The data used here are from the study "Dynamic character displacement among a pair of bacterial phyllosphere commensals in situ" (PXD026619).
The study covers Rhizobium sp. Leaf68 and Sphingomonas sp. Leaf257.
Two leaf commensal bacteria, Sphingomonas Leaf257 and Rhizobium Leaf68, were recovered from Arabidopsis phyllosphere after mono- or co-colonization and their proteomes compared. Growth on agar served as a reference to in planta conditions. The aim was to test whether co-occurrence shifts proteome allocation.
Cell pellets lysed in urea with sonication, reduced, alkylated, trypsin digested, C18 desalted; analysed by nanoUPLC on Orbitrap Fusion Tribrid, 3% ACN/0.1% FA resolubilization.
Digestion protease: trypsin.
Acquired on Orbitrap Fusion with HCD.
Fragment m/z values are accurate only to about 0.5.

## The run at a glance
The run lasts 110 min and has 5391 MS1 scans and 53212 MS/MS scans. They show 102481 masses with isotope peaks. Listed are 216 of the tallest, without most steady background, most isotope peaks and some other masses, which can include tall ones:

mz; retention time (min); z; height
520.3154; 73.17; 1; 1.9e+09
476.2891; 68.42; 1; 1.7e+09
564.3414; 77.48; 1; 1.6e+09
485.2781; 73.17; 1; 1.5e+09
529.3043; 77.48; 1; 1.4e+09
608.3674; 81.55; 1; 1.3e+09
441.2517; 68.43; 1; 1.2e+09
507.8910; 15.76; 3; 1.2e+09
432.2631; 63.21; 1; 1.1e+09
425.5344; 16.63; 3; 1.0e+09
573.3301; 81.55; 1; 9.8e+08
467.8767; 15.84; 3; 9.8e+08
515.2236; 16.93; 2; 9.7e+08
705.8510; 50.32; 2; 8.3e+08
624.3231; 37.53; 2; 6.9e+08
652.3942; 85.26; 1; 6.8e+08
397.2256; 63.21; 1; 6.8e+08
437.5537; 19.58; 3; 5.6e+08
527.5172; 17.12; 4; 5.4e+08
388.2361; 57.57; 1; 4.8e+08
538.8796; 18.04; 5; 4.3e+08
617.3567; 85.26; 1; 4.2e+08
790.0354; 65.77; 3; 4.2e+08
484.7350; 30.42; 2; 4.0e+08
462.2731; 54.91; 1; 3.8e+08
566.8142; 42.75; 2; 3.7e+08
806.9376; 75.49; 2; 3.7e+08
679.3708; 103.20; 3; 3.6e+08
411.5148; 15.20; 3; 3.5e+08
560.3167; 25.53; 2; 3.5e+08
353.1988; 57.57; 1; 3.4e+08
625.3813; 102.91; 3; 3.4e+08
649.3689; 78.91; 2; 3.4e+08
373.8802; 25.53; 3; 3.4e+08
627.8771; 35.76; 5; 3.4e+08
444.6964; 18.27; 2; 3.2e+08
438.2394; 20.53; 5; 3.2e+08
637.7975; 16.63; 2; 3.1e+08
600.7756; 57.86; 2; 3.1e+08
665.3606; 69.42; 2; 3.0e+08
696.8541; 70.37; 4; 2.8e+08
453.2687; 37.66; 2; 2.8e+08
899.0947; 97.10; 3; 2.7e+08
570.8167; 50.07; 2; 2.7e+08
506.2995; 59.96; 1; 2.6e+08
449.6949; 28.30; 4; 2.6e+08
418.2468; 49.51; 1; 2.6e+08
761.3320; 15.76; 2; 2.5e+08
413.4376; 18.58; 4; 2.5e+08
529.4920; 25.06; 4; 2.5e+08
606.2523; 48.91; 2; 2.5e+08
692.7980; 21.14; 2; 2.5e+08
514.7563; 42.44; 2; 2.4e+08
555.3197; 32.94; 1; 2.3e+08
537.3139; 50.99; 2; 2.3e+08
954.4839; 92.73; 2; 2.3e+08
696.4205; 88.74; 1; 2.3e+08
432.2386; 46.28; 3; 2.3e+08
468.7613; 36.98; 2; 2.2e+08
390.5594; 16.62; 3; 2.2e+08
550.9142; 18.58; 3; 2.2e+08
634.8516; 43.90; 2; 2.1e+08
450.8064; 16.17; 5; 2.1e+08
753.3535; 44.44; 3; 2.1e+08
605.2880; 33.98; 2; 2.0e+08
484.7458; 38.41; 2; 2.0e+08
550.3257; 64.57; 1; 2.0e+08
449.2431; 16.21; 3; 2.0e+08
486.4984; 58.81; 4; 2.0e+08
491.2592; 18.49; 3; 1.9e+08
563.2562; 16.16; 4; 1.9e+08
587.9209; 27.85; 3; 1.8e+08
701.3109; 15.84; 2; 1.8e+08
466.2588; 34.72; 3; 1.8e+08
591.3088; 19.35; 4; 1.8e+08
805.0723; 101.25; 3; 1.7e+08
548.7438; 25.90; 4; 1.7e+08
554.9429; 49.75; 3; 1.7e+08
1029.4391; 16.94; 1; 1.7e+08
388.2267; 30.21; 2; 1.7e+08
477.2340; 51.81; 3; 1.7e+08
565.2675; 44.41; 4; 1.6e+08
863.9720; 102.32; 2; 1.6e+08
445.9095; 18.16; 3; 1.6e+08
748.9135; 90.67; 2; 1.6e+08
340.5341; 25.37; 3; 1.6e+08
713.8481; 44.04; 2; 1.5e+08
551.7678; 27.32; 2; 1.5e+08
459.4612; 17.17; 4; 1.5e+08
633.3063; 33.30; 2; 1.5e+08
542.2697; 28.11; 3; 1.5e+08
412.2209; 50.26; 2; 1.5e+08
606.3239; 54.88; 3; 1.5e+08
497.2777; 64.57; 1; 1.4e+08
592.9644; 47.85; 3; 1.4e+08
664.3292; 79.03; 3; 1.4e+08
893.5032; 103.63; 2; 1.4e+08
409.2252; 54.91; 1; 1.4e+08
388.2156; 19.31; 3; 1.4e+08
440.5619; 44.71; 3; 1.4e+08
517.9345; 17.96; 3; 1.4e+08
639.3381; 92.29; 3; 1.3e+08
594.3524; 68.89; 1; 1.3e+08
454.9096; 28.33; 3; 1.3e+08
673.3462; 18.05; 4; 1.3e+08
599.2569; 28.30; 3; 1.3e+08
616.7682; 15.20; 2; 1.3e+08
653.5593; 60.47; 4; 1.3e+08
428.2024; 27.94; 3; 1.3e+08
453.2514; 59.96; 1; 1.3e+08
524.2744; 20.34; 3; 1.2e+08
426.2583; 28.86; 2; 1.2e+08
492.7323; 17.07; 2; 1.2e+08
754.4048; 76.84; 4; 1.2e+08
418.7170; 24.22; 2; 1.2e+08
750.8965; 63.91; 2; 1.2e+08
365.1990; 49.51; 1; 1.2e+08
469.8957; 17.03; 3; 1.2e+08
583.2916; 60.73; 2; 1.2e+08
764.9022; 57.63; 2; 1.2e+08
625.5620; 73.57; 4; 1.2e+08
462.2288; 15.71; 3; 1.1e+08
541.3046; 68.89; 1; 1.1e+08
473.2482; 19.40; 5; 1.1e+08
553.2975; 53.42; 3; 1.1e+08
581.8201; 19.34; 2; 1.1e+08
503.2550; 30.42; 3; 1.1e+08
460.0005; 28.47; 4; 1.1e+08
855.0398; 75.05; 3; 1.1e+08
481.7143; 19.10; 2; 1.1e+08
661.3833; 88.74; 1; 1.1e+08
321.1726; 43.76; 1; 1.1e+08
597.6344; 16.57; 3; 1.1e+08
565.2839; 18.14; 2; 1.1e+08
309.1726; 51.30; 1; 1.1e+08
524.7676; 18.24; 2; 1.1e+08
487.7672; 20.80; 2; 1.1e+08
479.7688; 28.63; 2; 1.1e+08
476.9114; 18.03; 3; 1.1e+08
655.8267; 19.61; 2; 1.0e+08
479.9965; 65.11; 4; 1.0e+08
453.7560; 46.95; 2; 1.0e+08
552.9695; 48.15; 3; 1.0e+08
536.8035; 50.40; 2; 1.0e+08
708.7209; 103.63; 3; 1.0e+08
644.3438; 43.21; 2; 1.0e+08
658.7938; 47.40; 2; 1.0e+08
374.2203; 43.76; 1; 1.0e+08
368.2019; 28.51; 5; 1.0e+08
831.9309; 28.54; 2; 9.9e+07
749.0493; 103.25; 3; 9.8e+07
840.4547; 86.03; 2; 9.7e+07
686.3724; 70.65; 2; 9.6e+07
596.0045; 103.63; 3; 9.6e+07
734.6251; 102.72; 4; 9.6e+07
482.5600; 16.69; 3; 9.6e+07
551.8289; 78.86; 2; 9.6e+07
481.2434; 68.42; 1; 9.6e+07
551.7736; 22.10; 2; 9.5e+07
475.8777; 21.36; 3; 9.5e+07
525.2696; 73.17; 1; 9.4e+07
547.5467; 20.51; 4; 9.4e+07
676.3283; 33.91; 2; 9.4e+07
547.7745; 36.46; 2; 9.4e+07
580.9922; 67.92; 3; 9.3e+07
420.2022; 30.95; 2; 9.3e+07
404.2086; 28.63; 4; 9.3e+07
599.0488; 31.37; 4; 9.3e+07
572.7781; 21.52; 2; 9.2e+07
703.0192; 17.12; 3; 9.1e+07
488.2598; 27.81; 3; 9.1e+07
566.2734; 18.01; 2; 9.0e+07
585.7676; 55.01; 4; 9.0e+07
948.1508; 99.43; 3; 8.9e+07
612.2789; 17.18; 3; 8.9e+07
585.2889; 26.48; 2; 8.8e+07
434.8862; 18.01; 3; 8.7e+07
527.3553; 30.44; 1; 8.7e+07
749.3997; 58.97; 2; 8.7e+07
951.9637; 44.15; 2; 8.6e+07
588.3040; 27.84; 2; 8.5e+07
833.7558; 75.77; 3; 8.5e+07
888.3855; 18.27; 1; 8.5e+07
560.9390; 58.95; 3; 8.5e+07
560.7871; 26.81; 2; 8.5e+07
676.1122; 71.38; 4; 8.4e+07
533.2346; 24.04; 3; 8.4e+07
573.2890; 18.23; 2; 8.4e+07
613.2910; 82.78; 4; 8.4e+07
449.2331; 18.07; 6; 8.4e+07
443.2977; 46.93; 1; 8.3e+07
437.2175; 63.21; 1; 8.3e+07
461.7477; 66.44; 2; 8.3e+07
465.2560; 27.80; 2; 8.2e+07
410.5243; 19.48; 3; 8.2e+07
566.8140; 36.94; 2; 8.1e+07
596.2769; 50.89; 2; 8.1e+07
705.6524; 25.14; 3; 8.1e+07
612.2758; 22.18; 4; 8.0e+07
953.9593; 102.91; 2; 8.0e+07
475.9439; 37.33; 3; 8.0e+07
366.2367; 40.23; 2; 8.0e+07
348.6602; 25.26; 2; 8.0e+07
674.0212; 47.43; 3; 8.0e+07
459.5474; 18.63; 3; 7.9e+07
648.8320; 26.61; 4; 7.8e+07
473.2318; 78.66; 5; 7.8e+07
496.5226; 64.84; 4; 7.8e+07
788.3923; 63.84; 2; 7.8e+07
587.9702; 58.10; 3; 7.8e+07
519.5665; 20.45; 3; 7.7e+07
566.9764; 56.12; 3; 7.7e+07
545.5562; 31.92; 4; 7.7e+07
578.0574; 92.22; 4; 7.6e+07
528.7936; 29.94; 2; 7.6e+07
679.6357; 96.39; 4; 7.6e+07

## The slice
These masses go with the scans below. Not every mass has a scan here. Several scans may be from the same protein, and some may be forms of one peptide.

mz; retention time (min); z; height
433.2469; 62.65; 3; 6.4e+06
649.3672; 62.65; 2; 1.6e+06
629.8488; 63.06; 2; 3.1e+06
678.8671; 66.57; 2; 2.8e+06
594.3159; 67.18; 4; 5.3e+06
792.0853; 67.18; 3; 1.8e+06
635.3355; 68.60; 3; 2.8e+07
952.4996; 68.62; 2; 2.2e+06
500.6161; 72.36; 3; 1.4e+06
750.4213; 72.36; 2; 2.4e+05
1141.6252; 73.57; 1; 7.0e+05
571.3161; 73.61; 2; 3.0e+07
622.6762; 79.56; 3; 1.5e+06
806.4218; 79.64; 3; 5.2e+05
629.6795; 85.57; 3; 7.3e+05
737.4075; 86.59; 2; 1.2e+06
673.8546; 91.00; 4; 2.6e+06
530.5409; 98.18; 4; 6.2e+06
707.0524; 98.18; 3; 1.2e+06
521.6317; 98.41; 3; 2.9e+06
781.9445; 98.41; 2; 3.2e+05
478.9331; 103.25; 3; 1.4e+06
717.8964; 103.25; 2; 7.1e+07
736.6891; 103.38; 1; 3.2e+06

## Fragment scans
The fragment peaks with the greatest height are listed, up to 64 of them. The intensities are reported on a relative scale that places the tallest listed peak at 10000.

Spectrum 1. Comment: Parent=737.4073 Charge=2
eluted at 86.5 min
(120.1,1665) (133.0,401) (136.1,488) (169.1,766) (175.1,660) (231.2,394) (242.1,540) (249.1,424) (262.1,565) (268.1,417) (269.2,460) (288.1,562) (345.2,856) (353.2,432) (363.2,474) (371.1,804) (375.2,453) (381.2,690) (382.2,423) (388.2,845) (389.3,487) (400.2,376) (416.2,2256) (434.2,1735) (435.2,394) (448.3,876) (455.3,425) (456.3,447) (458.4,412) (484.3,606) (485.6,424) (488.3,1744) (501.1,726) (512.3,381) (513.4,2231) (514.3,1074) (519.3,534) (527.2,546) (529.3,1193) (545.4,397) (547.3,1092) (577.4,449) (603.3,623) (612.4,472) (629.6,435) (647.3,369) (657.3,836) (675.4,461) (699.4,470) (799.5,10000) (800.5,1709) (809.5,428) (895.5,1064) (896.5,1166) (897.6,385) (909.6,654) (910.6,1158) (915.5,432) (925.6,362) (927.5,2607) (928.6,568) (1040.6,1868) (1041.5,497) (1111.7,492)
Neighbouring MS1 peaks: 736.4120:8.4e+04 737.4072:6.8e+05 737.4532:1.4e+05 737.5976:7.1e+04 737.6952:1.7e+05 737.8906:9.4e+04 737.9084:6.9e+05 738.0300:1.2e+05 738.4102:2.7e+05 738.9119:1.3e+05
Peak identities:
175.1 → y1
288.1 → y2
375.2 → y3
488.3 → y4
603.3 → y5
799.5 → y7
400.2 → y7^2
927.5 → y8
1040.6 → y9
1111.7 → y10
262.1 → b3
363.2 → b4
434.2 → b5
547.3 → b6
675.4 → b7
910.6 → y8-NH3
345.2 → b4-H2O
416.2 → b5-H2O
529.3 → b6-H2O
657.3 → b7-H2O
519.3 → a6
120.1 → immonium F
435.2 → b5+i
800.5 → y7+i
928.6 → y8+i
1041.5 → y9+i
Best hit: GGFTALQPVDLSIR (confident, 99%)
Source protein: ABC transporter ATP-binding protein (N4G62_03020, A0ABU5LM39, Sphingomonas sanguinis)

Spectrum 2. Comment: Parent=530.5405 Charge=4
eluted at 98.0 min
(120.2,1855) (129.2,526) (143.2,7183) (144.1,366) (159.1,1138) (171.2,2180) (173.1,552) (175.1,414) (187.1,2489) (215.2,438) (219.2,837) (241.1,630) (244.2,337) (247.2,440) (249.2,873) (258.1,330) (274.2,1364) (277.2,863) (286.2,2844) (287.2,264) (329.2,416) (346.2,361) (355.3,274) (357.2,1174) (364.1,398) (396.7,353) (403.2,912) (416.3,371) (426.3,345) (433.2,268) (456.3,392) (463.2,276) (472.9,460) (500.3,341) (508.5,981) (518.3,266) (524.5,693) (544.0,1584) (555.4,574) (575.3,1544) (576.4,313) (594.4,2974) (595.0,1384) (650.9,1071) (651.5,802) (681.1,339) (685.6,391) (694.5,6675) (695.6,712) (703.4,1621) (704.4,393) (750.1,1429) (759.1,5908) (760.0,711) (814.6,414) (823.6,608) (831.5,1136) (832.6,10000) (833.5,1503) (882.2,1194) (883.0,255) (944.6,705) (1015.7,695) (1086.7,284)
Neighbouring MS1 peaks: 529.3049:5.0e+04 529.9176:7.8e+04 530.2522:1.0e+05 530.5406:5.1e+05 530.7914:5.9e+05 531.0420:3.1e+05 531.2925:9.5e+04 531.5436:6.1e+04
Peak identities:
175.1 → y1
274.2 → y2
403.2 → y3
518.3 → y4
575.3 → y5
703.4 → y6
831.5 → y7
416.3 → y7^2
944.6 → y8
472.9 → y8^2
1086.7 → y10
594.4 → y11^2
694.5 → y13^2
759.1 → y14^2
832.6 → y15^2
882.2 → y16^2
171.2 → b2
286.2 → b3
357.2 → b4
456.3 → b5
500.3 → y4-H2O
750.1 → y14-H2O^2
143.2 → a2
258.1 → a3
329.2 → a4
508.5 → y9^2 or b10-H2O^2
544.0 → y10^2 or b11-H2O^2
120.2 → immonium F
576.4 → y5+i
Best hit: AVDAVFESITAALKKGDEVR (confident, 99%)
Source protein: HU family DNA-binding protein (N4G62_11200, A0ABU5LRQ9, Sphingomonas sanguinis)

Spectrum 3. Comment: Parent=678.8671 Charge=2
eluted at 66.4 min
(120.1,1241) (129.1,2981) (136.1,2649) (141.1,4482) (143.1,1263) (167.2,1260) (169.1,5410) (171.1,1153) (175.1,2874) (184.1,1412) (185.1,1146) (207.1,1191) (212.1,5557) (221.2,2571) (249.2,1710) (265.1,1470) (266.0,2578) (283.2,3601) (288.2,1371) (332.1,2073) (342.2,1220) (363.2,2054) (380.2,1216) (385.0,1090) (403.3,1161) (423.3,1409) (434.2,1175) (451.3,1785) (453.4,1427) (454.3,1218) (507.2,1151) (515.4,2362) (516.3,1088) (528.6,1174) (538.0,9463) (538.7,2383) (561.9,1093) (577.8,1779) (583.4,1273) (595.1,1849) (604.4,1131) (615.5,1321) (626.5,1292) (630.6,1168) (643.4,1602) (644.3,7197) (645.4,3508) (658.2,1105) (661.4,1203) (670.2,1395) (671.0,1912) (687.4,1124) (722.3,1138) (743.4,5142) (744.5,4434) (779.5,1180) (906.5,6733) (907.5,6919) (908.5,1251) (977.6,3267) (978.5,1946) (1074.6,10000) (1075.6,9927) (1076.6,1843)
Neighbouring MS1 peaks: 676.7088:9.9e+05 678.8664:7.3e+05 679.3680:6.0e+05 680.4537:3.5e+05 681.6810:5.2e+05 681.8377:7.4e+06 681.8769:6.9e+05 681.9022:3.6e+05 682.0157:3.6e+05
Peak identities:
175.1 → y1
288.2 → y2
515.4 → y4
644.3 → y5
743.4 → y6
906.5 → y7
977.6 → y8
1074.6 → y9
538.0 → y9^2
595.1 → y10^2
643.4 → y11^2
169.1 → b2
283.2 → b3
380.2 → b4
451.3 → b5
265.1 → b3-H2O
266.0 → b3-NH3
363.2 → b4-NH3
434.2 → b5-NH3
141.1 → a2
423.3 → a5
136.1 → immonium Y
516.3 → y4+i
645.4 → y5+i
978.5 → y8+i
Best hit: APNPAYVEQVLR (confident, 99%)
Source protein: ABC transporter ATP-binding protein (N4G62_03020, A0ABU5LM39, Sphingomonas sanguinis)

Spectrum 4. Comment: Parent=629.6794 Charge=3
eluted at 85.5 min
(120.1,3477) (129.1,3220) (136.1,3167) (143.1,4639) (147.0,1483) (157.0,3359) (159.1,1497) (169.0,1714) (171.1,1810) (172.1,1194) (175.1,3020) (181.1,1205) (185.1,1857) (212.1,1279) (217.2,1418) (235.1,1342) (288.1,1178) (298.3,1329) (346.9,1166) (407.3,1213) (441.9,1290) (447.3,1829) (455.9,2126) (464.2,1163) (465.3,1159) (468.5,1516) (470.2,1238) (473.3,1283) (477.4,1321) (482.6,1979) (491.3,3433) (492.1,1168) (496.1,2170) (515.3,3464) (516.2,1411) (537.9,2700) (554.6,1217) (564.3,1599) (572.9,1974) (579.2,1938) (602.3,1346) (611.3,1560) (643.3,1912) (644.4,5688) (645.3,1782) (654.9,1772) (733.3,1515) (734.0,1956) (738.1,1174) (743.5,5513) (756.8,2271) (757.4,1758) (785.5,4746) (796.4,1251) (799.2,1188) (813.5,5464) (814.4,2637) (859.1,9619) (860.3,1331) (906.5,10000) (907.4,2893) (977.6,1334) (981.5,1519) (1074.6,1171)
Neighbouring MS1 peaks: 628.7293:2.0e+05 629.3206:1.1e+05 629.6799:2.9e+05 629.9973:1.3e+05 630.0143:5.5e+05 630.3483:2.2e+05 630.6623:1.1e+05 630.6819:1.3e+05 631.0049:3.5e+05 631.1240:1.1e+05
Relative to scan 3, this peptide measures about 530.30 Da heavier. Recurring here: that scan's y4, y5, y6, y7, y8, y9, y9^2 and y11^2. Shifted by that mass: that scan's b3 to 813.5 (b8 here), b5 to 981.5 (b10 here).
Peak identities:
175.1 → y1
288.1 → y2
515.3 → y4
644.4 → y5
743.5 → y6
906.5 → y7
977.6 → y8
1074.6 → y9
537.9 → y9^2
643.3 → y11^2
756.8 → y13^2
785.5 → y14^2
859.1 → y15^2
171.1 → b2
602.3 → b6
813.5 → b8
407.3 → b8^2
455.9 → b9^2
981.5 → b10
491.3 → b10^2
572.9 → b11^2
143.1 → a2
120.1 → immonium F
136.1 → immonium Y
516.2 → y4+i
645.3 → y5+i
814.4 → b8+i
907.4 → y7+i
Best hit: GLFGRAPNPAYVEQVLR (confident, 99%)
Source protein: ABC transporter ATP-binding protein (N4G62_03020, A0ABU5LM39, Sphingomonas sanguinis)

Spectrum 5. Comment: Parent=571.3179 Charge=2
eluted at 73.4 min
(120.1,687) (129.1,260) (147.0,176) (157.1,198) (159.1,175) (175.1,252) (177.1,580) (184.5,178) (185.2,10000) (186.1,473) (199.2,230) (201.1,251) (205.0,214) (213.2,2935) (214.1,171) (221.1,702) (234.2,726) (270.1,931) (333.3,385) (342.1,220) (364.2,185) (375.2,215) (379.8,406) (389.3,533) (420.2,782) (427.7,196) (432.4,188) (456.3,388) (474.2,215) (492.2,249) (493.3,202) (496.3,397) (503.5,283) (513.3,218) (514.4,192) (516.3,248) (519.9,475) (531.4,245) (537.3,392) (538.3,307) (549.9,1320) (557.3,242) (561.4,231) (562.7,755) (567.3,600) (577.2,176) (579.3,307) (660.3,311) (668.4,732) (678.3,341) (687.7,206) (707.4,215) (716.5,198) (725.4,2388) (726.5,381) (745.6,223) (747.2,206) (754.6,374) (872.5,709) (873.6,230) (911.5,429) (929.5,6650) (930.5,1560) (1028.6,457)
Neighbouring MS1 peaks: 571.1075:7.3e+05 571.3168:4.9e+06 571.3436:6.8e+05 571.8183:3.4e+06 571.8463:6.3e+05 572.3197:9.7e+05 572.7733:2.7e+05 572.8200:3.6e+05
Peak identities:
147.0 → y1
234.2 → y2
333.3 → y3
420.2 → y4
567.3 → y5
668.4 → y6
725.4 → y7
872.5 → y8
929.5 → y9
1028.6 → y10
213.2 → b2
270.1 → b3
474.2 → b5
129.1 → y1-H2O
707.4 → y7-H2O
911.5 → y9-H2O
456.3 → b5-H2O
557.3 → b6-H2O
185.2 → a2
389.3 → a4
120.1 → immonium F
726.5 → y7+i
873.6 → y8+i
930.5 → y9+i
Best hit: LVGFGTFSVSK (confident, 99%)
Source protein: HU family DNA-binding protein (N4G62_11200, A0ABU5LRQ9, Sphingomonas sanguinis)

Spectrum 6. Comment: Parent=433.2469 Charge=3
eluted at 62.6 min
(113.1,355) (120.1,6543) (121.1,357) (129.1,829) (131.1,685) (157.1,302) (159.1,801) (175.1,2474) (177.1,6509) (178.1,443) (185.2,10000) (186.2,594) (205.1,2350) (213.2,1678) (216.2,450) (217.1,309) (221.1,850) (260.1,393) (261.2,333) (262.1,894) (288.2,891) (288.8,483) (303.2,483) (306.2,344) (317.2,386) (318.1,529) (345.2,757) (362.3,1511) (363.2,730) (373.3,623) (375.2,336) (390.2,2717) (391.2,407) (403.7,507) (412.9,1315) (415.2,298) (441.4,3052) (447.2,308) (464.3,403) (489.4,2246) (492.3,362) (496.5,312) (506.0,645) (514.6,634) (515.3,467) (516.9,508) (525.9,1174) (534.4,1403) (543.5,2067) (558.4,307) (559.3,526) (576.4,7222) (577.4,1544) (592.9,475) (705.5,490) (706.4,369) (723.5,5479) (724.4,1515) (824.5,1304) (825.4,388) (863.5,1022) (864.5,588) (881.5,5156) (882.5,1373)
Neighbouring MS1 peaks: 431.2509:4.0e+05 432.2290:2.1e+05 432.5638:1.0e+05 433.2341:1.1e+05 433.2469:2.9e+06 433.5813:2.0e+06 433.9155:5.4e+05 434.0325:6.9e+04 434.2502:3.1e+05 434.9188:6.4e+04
Relative to scan 5, this peptide measures about 156.10 Da heavier. The peaks in common include that scan's b2. Moved by the same mass: that scan's y1 to 303.2 (y2 here), y2 to 390.2 (y3 here), y3 to 489.4 (y4 here), y4 to 576.4 (y5 here), y5 to 723.5 (y6 here).
Peak identities:
175.1 → y1
303.2 → y2
390.2 → y3
489.4 → y4
576.4 → y5
723.5 → y6
824.5 → y7
412.9 → y7^2
881.5 → y8
441.4 → y8^2
543.5 → y10^2
592.9 → y11^2
213.2 → b2
288.2 → b6^2
157.1 → y1-H2O
373.3 → y3-NH3
558.4 → y5-H2O
559.3 → y5-NH3
705.5 → y6-H2O
863.5 → y8-H2O
534.4 → y10-H2O^2
185.2 → a2
120.1 → immonium F
391.2 → y3+i
577.4 → y5+i
724.4 → y6+i
825.4 → y7+i
882.5 → y8+i
Best hit: LVGFGTFSVSKR (confident, 99%)
Source protein: HU family DNA-binding protein (N4G62_11200, A0ABU5LRQ9, Sphingomonas sanguinis)

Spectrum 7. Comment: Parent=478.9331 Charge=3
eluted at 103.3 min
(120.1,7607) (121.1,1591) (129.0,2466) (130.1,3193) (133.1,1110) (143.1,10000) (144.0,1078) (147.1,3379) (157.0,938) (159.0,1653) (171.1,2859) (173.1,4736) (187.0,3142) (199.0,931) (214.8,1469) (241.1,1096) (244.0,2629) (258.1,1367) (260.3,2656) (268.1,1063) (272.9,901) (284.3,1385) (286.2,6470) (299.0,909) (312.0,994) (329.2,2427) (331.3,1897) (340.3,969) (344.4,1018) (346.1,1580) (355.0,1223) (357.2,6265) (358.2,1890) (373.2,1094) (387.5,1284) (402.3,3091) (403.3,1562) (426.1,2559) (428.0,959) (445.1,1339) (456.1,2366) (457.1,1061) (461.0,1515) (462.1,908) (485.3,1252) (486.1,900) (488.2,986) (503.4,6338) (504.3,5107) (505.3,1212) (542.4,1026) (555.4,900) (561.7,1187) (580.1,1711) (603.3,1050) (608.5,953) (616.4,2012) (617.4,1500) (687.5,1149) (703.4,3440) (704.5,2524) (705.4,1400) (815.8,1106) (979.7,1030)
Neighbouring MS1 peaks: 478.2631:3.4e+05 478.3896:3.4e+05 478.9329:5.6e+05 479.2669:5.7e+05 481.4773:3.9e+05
Relative to scan 2, the neutral mass is about 684.36 Da lighter. Shared peaks include scan 2's b2, b3 and b4. Shifted by that mass: scan 2's y7 to 147.1 (y1 here), y8 to 260.3 (y2 here), y10 to 402.3 (y4 here).
Peak identities:
147.1 → y1
260.3 → y2
331.3 → y3
402.3 → y4
503.4 → y5
616.4 → y6
703.4 → y7
171.1 → b2
286.2 → b3
357.2 → b4
603.3 → b6
130.1 → y1-NH3
485.3 → y5-H2O
268.1 → b3-H2O
143.1 → a2
258.1 → a3
329.2 → a4
120.1 → immonium F
358.2 → b4+i
Best hit: AVDAVFESITAALK (confident, 99%)
Source protein: HU family DNA-binding protein (N4G62_11200, A0ABU5LRQ9, Sphingomonas sanguinis)

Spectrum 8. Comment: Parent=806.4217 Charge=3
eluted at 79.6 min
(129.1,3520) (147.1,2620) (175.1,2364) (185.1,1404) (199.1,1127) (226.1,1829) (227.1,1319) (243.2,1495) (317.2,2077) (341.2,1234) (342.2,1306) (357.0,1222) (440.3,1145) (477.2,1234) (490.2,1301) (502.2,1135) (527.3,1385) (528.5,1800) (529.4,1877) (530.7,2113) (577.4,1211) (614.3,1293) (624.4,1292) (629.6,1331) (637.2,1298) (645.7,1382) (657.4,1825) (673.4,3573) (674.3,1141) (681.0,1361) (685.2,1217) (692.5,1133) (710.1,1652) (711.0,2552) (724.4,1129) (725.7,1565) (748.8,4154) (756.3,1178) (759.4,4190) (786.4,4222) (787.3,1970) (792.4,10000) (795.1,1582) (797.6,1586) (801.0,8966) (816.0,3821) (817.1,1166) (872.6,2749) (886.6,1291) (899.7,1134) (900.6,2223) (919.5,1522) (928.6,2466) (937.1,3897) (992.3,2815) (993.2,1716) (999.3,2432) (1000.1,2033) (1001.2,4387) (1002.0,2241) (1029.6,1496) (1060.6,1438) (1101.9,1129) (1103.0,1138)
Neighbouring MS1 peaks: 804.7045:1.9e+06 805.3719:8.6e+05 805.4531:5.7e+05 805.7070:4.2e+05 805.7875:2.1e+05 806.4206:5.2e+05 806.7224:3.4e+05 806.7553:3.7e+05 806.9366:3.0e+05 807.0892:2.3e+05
Peak identities:
147.1 → y1
317.2 → y3
886.6 → y9
1060.6 → y11
530.7 → y11^2
673.4 → y14^2
759.4 → y16^2
816.0 → y17^2
872.6 → y18^2
937.1 → y19^2
1001.2 → y20^2
748.8 → y22^3
175.1 → b1
795.1 → b15^2
129.1 → y1-H2O
786.4 → b15-H2O^2 or b15-NH3^2
Best hit: [Carbamyl]-MNKQELIATVADSSGLARGDAVK (fairly confident, 85%) / something else (doubtful, 15%)
Source protein: HU family DNA-binding protein (N4G62_11200, A0ABU5LRQ9, Sphingomonas sanguinis)

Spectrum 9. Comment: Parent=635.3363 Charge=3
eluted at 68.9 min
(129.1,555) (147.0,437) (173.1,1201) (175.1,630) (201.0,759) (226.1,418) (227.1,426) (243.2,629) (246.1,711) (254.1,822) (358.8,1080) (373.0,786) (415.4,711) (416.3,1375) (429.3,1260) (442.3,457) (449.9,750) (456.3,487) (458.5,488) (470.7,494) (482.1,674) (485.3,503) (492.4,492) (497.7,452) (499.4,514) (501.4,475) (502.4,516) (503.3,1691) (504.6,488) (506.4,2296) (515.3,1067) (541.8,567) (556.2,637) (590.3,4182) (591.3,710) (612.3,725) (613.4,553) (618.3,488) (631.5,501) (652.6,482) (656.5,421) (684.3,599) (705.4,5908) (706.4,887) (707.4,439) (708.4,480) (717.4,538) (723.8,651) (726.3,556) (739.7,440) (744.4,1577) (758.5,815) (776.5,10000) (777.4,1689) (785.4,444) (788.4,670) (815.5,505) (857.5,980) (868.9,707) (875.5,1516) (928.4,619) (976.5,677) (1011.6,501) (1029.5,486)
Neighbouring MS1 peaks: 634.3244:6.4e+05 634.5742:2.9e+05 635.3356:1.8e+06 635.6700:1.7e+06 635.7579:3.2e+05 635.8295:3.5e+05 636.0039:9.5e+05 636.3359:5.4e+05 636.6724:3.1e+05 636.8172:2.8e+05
Peak identities:
175.1 → y1
416.3 → y4
503.3 → y5
590.3 → y6
705.4 → y7
776.5 → y8
875.5 → y9
976.5 → y10
502.4 → b4
744.4 → b6
857.5 → b7
1029.5 → b9
726.3 → b6-H2O
1011.6 → b9-H2O
506.4 → b9-H2O^2
429.3 → b7^2 or y9-H2O^2
515.3 → b9^2 or y11-H2O^2
591.3 → y6+i
706.4 → y7+i
777.4 → y8+i
Best hit: MNKQELIATVADSSGLAR (confident, 99%)
Source protein: HU family DNA-binding protein (N4G62_11200, A0ABU5LRQ9, Sphingomonas sanguinis)

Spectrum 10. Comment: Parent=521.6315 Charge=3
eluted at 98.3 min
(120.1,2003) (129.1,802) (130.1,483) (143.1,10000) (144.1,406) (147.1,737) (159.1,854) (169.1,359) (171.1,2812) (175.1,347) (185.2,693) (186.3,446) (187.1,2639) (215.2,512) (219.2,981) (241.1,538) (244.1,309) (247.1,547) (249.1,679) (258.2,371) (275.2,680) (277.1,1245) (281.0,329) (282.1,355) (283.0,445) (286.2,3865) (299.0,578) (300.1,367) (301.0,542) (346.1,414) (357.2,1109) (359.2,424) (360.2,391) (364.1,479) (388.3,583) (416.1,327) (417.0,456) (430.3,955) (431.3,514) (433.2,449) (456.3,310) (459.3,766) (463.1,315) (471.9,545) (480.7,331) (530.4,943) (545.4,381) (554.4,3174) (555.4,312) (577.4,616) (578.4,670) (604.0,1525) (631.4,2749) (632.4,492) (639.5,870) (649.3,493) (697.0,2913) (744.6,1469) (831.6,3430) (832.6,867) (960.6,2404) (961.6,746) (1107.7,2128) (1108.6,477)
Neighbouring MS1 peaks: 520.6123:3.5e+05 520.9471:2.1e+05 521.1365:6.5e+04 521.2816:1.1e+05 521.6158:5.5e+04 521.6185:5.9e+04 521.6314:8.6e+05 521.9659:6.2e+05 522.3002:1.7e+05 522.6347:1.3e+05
Compared with scan 7, the neutral mass is about 128.10 Da heavier. The peaks in common include scan 7's b2, b3, b4 and y1. Moved by the same mass: that scan's y2 to 388.3 (y3 here), y3 to 459.3 (y4 here), y4 to 530.4 (y5 here), y5 to 631.4 (y6 here), y6 to 744.6 (y7 here).
Peak identities:
147.1 → y1
275.2 → y2
388.3 → y3
459.3 → y4
530.4 → y5
631.4 → y6
744.6 → y7
831.6 → y8
960.6 → y9
480.7 → y9^2
1107.7 → y10
554.4 → y10^2
604.0 → y11^2
639.5 → y12^2
697.0 → y13^2
171.1 → b2
286.2 → b3
357.2 → b4
456.3 → b5
129.1 → y1-H2O
143.1 → a2
120.1 → immonium F
632.4 → y6+i
832.6 → y8+i
961.6 → y9+i
1108.6 → y10+i
Best hit: AVDAVFESITAALKK (confident, 99%)
Source protein: HU family DNA-binding protein (N4G62_11200, A0ABU5LRQ9, Sphingomonas sanguinis)

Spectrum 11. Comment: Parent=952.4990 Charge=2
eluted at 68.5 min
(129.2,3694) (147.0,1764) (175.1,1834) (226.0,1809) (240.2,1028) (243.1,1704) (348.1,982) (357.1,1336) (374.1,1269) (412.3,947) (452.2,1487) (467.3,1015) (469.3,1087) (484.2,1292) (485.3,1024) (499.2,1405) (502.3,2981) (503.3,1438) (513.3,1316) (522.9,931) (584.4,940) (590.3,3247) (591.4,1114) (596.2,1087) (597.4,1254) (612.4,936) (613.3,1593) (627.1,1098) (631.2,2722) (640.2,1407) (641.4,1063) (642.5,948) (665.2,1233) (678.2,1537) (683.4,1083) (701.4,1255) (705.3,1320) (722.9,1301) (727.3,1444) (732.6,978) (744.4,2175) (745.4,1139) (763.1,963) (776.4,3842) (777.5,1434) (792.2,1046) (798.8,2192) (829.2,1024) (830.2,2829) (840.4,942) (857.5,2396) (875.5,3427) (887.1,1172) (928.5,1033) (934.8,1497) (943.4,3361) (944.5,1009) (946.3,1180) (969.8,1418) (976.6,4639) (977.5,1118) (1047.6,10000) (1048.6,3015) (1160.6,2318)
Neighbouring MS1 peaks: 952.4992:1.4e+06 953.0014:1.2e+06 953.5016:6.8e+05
The same neutral mass as scan 9, at another charge and at about the same time. The peaks in common include that scan's b7, y1, y5, y6, y7, y8, y9 and y10.
Peak identities:
175.1 → y1
503.3 → y5
590.3 → y6
705.3 → y7
776.4 → y8
875.5 → y9
976.6 → y10
1047.6 → y11
1160.6 → y12
887.1 → y17^2
374.1 → b3
502.3 → b4
631.2 → b5
744.4 → b6
857.5 → b7
928.5 → b8
357.1 → b3-NH3
484.2 → b4-H2O
613.3 → b5-H2O
727.3 → b6-NH3
840.4 → b7-NH3
830.2 → y16^2 or b16^2
943.4 → parent-H2O^2
591.4 → y6+i
745.4 → b6+i
777.5 → y8+i
977.5 → y10+i
1048.6 → y11+i
Best hit: MNKQELIATVADSSGLAR (confident, 99%)
Source protein: HU family DNA-binding protein (N4G62_11200, A0ABU5LRQ9, Sphingomonas sanguinis)

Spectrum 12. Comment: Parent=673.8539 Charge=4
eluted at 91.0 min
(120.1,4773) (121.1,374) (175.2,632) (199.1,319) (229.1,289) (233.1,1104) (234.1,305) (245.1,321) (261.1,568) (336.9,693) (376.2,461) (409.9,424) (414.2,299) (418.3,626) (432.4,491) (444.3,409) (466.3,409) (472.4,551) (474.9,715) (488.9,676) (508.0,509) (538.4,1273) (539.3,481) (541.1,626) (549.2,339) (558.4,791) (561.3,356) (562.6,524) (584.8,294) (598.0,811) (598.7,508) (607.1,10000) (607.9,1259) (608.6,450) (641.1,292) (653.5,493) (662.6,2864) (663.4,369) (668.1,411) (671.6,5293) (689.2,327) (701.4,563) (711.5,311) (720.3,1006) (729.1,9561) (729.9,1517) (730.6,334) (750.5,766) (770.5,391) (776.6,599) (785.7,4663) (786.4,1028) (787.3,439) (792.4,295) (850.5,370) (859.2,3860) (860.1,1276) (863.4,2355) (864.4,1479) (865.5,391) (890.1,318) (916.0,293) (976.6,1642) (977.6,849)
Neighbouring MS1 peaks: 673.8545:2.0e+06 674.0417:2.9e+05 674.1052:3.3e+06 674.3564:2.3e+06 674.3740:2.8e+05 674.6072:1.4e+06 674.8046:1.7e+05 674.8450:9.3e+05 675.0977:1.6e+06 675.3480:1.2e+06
Peak identities:
175.2 → y1
558.4 → y10^2
607.1 → y11^2
671.6 → y12^2
729.1 → y13^2
785.7 → y14^2
859.2 → y15^2
538.4 → b5
750.5 → b7
863.4 → b8
976.6 → b9
770.5 → y6-NH3
662.6 → y12-H2O^2
120.1 → immonium F
539.3 → b5+i
864.4 → b8+i
977.6 → b9+i
Best hit: ALSHEPDLLFLDEPTAGVDVELRR (confident, 99%)
Source protein: ABC transporter ATP-binding protein (N4G62_03020, A0ABU5LM39, Sphingomonas sanguinis)

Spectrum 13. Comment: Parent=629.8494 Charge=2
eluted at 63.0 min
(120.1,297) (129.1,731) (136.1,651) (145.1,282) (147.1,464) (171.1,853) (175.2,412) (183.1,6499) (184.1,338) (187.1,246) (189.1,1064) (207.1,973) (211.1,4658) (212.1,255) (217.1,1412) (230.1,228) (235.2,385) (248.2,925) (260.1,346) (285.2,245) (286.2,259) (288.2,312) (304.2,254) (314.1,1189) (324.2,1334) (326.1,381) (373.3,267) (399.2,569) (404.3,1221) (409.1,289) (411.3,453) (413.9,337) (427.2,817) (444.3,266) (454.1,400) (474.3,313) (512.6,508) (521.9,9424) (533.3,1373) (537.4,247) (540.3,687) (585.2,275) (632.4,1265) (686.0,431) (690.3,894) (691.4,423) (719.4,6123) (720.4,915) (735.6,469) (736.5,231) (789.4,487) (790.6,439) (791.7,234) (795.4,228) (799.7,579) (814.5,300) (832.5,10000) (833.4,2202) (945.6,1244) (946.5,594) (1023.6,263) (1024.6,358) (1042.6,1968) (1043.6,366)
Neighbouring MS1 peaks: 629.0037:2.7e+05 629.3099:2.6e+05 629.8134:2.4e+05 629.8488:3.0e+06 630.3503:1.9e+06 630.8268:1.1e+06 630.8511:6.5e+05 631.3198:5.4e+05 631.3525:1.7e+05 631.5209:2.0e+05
Peak identities:
147.1 → y1
248.2 → y2
404.3 → y4
533.3 → y5
632.4 → y6
719.4 → y7
832.5 → y8
945.6 → y9
1042.6 → y10
521.9 → y10^2
217.1 → b2
314.1 → b3
427.2 → b4
540.3 → b5
129.1 → y1-H2O
230.1 → y2-H2O
814.5 → y8-H2O
1024.6 → y10-H2O
409.1 → b4-H2O
189.1 → a2
286.2 → a3
399.2 → a4
720.4 → y7+i
833.4 → y8+i
946.5 → y9+i
1043.6 → y10+i
Best hit: TDPILSVEGVTK (confident, 99%)
Source protein: ABC transporter ATP-binding protein (N4G62_03020, A0ABU5LM39, Sphingomonas sanguinis)

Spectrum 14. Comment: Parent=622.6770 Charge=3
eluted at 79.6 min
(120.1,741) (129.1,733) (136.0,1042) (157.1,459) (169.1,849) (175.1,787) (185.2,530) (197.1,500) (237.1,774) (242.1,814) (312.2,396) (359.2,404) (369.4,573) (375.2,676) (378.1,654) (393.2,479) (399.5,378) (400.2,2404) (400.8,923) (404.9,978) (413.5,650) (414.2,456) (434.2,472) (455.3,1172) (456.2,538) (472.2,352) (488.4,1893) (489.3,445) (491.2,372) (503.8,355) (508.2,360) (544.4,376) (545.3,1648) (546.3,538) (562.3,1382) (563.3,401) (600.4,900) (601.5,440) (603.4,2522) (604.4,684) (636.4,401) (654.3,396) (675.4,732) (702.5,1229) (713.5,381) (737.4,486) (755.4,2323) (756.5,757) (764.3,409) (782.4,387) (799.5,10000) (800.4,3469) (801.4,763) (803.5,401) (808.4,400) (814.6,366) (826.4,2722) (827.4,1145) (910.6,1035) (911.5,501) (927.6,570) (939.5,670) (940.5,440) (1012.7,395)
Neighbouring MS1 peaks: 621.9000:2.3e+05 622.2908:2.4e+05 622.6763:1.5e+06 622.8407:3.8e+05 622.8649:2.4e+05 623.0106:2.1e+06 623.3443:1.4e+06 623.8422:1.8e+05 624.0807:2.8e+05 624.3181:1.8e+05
Against scan 1, the neutral mass is about 392.21 Da heavier. The peaks in common include that scan's y1, y4, y5, y7, y7^2 and y8. Moved by the same mass: that scan's b3 to 654.3 (b6 here), b4 to 755.4 (b7 here), b5 to 826.4 (b8 here), b6 to 939.5 (b9 here).
Peak identities:
175.1 → y1
488.4 → y4
603.4 → y5
702.5 → y6
799.5 → y7
400.2 → y7^2
927.6 → y8
393.2 → b3
197.1 → b3^2
654.3 → b6
755.4 → b7
826.4 → b8
939.5 → b9
157.1 → y1-H2O
782.4 → y7-NH3
910.6 → y8-NH3
455.3 → y8-H2O^2
636.4 → b6-H2O
808.4 → b8-H2O
404.9 → b8-H2O^2
237.1 → a2
120.1 → immonium F
136.0 → immonium Y
604.4 → y5+i
756.5 → b7+i
800.4 → y7+i
827.4 → b8+i
911.5 → y8-NH3+i
940.5 → b9+i
Best hit: TYKGGFTALQPVDLSIR (confident, 99%)
Source protein: ABC transporter ATP-binding protein (N4G62_03020, A0ABU5LM39, Sphingomonas sanguinis)

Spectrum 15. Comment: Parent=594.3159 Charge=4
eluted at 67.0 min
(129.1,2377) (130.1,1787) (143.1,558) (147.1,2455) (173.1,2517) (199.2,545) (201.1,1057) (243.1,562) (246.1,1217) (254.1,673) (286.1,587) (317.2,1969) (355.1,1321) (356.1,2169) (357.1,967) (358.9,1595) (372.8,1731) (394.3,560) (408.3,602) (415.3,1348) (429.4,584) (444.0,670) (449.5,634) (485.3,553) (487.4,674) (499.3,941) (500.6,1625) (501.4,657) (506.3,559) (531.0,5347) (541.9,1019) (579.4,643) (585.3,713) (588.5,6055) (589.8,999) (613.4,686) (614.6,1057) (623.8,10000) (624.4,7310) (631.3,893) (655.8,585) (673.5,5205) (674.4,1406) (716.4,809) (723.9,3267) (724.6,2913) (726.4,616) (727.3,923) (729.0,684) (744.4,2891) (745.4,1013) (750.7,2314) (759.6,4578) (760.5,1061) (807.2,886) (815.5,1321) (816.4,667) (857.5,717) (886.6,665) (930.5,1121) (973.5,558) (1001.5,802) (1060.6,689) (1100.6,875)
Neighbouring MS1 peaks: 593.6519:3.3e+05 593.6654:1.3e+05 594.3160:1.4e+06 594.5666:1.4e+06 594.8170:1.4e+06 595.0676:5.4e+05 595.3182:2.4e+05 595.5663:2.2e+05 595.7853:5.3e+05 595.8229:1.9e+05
Against scan 8, this peptide measures about 43.01 Da lighter. Recurring here: scan 8's y1, y3, y9, y11, y11^2, y14^2 and y16^2.
Peak identities:
147.1 → y1
317.2 → y3
716.4 → y7
358.9 → y7^2
886.6 → y9
973.5 → y10
487.4 → y10^2
1060.6 → y11
531.0 → y11^2
588.5 → y12^2
623.8 → y13^2
673.5 → y14^2
723.9 → y15^2
759.6 → y16^2
631.3 → b5
744.4 → b6
372.8 → b6^2
857.5 → b7
429.4 → b7^2
129.1 → y1-H2O
579.4 → y12-H2O^2
807.2 → y17-H2O^2
356.1 → b3-H2O
485.3 → b4-NH3
726.4 → b6-H2O
727.3 → b6-NH3
1100.6 → a10
246.1 → b2 or y2
1001.5 → a9 or y20^2
589.8 → parent-H2O^4
745.4 → b6+i
Best hit: MNKQELIATVADSSGLARGDAVK (confident, 99%)
Source protein: HU family DNA-binding protein (N4G62_11200, A0ABU5LRQ9, Sphingomonas sanguinis)

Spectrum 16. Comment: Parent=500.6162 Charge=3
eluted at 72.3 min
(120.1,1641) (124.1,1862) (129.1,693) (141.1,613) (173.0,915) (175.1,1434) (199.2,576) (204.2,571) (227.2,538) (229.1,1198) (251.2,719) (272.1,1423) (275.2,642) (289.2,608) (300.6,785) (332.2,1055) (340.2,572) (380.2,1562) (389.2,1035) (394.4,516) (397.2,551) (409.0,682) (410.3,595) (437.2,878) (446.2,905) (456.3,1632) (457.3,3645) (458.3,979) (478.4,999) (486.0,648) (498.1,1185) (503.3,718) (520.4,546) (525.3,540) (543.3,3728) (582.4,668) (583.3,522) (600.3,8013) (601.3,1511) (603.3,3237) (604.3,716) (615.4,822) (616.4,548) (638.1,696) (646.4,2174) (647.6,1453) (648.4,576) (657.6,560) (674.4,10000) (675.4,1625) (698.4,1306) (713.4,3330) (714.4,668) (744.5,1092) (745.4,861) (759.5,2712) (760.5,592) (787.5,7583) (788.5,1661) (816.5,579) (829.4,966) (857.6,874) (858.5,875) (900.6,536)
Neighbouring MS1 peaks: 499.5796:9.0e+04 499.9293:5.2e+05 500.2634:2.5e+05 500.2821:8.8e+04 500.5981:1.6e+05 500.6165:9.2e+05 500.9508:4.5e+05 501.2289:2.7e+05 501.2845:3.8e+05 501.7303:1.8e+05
Peak identities:
204.2 → y2
275.2 → y3
332.2 → y4
446.2 → y5
543.3 → y6
272.1 → y6^2
600.3 → y7
300.6 → y7^2
713.4 → y8
456.3 → b4
229.1 → b4^2
603.3 → b5
674.4 → b6
787.5 → b7
394.4 → b7^2
900.6 → b8
525.3 → y6-H2O
646.4 → a6
120.1 → immonium F
601.3 → y7+i
675.4 → b6+i
714.4 → y8+i
788.5 → b7+i
Best hit: RGEIFALLGPNGAGK (confident, 99%)
Source protein: ABC transporter ATP-binding protein (N4G62_03020, A0ABU5LM39, Sphingomonas sanguinis)

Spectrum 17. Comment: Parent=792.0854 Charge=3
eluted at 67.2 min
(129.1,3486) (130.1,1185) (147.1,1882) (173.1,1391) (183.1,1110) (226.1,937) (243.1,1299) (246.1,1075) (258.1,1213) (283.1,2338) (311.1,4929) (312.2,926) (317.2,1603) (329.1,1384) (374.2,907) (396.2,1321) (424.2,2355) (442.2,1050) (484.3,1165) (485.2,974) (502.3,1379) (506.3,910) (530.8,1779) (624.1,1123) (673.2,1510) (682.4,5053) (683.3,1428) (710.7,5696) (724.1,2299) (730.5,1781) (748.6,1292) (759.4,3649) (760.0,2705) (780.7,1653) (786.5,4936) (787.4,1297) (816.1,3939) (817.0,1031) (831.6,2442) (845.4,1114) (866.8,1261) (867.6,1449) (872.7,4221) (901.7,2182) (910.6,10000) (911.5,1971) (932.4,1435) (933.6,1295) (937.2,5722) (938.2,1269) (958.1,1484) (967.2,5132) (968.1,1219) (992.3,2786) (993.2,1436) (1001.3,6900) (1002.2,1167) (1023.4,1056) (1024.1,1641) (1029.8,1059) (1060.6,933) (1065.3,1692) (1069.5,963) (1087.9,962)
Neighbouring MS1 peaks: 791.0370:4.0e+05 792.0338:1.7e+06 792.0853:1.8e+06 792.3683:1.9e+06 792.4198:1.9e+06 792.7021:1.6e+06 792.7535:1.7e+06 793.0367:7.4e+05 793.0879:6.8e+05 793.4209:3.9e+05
The same neutral mass as scan 15, at another charge and at about the same time. Shared peaks include that scan's y1, y3, y11, y11^2, y13^2, y15^2 and y16^2.
Peak identities:
147.1 → y1
317.2 → y3
1060.6 → y11
530.8 → y11^2
624.1 → y13^2
724.1 → y15^2
759.4 → y16^2
816.1 → y17^2
872.7 → y18^2
937.2 → y19^2
1001.3 → y20^2
374.2 → b3
502.3 → b4
1029.8 → b20^2
129.1 → y1-H2O
484.3 → b4-H2O
246.1 → y2 or b2
710.7 → y21^3 or b21^3
1065.3 → y21^2 or b21^2
786.5 → parent-H2O^3
Best hit: MNKQELIATVADSSGLARGDAVK (confident, 99%)
Source protein: HU family DNA-binding protein (N4G62_11200, A0ABU5LRQ9, Sphingomonas sanguinis)

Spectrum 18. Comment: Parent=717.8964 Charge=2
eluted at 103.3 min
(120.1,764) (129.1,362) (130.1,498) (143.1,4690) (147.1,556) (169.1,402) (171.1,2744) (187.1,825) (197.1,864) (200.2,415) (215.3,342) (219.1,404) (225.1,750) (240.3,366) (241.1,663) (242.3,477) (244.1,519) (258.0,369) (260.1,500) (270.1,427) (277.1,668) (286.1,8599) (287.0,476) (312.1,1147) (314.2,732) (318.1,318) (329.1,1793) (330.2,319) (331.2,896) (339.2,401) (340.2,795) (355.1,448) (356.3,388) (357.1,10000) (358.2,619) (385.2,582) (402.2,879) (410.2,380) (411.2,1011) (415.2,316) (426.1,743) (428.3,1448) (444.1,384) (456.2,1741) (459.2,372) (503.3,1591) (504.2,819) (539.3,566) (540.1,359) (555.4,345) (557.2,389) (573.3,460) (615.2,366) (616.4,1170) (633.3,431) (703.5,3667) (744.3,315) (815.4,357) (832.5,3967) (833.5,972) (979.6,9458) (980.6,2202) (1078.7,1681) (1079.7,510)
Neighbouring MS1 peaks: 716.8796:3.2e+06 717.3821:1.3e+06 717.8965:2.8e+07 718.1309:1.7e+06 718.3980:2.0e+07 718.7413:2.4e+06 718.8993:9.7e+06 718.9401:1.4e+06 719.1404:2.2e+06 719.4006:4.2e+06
Same neutral mass as scan 7, at another charge and at about the same time. Shared peaks include scan 7's b4, y1, y2, y3, y4, y5, y6 and y7.
Peak identities:
147.1 → y1
260.1 → y2
331.2 → y3
402.2 → y4
503.3 → y5
616.4 → y6
703.5 → y7
832.5 → y8
979.6 → y9
1078.7 → y10
171.1 → b2
286.1 → b3
357.1 → b4
456.2 → b5
129.1 → y1-H2O
130.1 → y1-NH3
314.2 → y3-NH3
385.2 → y4-NH3
815.4 → y8-NH3
339.2 → b4-H2O
143.1 → a2
329.1 → a4
428.3 → a5
120.1 → immonium F
358.2 → b4+i
833.5 → y8+i
980.6 → y9+i
1079.7 → y10+i
Best hit: AVDAVFESITAALK (confident, 99%)
Source protein: HU family DNA-binding protein (N4G62_11200, A0ABU5LRQ9, Sphingomonas sanguinis)

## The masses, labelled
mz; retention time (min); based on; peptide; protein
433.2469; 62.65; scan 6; LVGFGTFSVSKR; HU family DNA-binding protein (A0ABU5LRQ9)
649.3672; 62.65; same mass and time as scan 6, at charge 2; LVGFGTFSVSKR; HU family DNA-binding protein (A0ABU5LRQ9)
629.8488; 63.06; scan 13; TDPILSVEGVTK; ABC transporter ATP-binding protein (A0ABU5LM39)
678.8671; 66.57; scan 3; APNPAYVEQVLR; ABC transporter ATP-binding protein (A0ABU5LM39)
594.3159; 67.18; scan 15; MNKQELIATVADSSGLARGDAVK; HU family DNA-binding protein (A0ABU5LRQ9)
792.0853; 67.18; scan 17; MNKQELIATVADSSGLARGDAVK; HU family DNA-binding protein (A0ABU5LRQ9)
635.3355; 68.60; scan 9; MNKQELIATVADSSGLAR; HU family DNA-binding protein (A0ABU5LRQ9)
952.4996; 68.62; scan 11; MNKQELIATVADSSGLAR; HU family DNA-binding protein (A0ABU5LRQ9)
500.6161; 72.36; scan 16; RGEIFALLGPNGAGK; ABC transporter ATP-binding protein (A0ABU5LM39)
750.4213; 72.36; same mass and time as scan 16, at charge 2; RGEIFALLGPNGAGK; ABC transporter ATP-binding protein (A0ABU5LM39)
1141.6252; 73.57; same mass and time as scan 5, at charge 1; LVGFGTFSVSK; HU family DNA-binding protein (A0ABU5LRQ9)
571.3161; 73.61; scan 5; LVGFGTFSVSK; HU family DNA-binding protein (A0ABU5LRQ9)
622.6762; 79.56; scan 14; TYKGGFTALQPVDLSIR; ABC transporter ATP-binding protein (A0ABU5LM39)
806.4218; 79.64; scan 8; [Carbamyl]-MNKQELIATVADSSGLARGDAVK; HU family DNA-binding protein (A0ABU5LRQ9)
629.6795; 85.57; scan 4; GLFGRAPNPAYVEQVLR; ABC transporter ATP-binding protein (A0ABU5LM39)
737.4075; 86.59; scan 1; GGFTALQPVDLSIR; ABC transporter ATP-binding protein (A0ABU5LM39)
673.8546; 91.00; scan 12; ALSHEPDLLFLDEPTAGVDVELRR; ABC transporter ATP-binding protein (A0ABU5LM39)
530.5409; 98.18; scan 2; AVDAVFESITAALKKGDEVR; HU family DNA-binding protein (A0ABU5LRQ9)
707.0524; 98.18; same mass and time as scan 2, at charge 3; AVDAVFESITAALKKGDEVR; HU family DNA-binding protein (A0ABU5LRQ9)
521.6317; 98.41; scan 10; AVDAVFESITAALKK; HU family DNA-binding protein (A0ABU5LRQ9)
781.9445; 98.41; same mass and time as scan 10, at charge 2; AVDAVFESITAALKK; HU family DNA-binding protein (A0ABU5LRQ9)
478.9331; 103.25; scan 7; AVDAVFESITAALK; HU family DNA-binding protein (A0ABU5LRQ9)
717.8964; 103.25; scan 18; AVDAVFESITAALK; HU family DNA-binding protein (A0ABU5LRQ9)
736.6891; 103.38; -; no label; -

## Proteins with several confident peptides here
- Scans 1, 3, 4, 12, 13, 14 and 16: 7 peptides of ABC transporter ATP-binding protein (N4G62_03020, A0ABU5LM39, Sphingomonas sanguinis). These scans cover residues 2-45, 105-121 and 149-172 of its 310 residues.
- Scans 2, 5, 6, 7, 8, 9, 10, 11, 15, 17 and 18: 7 peptides of HU family DNA-binding protein (N4G62_11200, A0ABU5LRQ9, Sphingomonas sanguinis). These scans cover residues 6-60 of its 95 residues.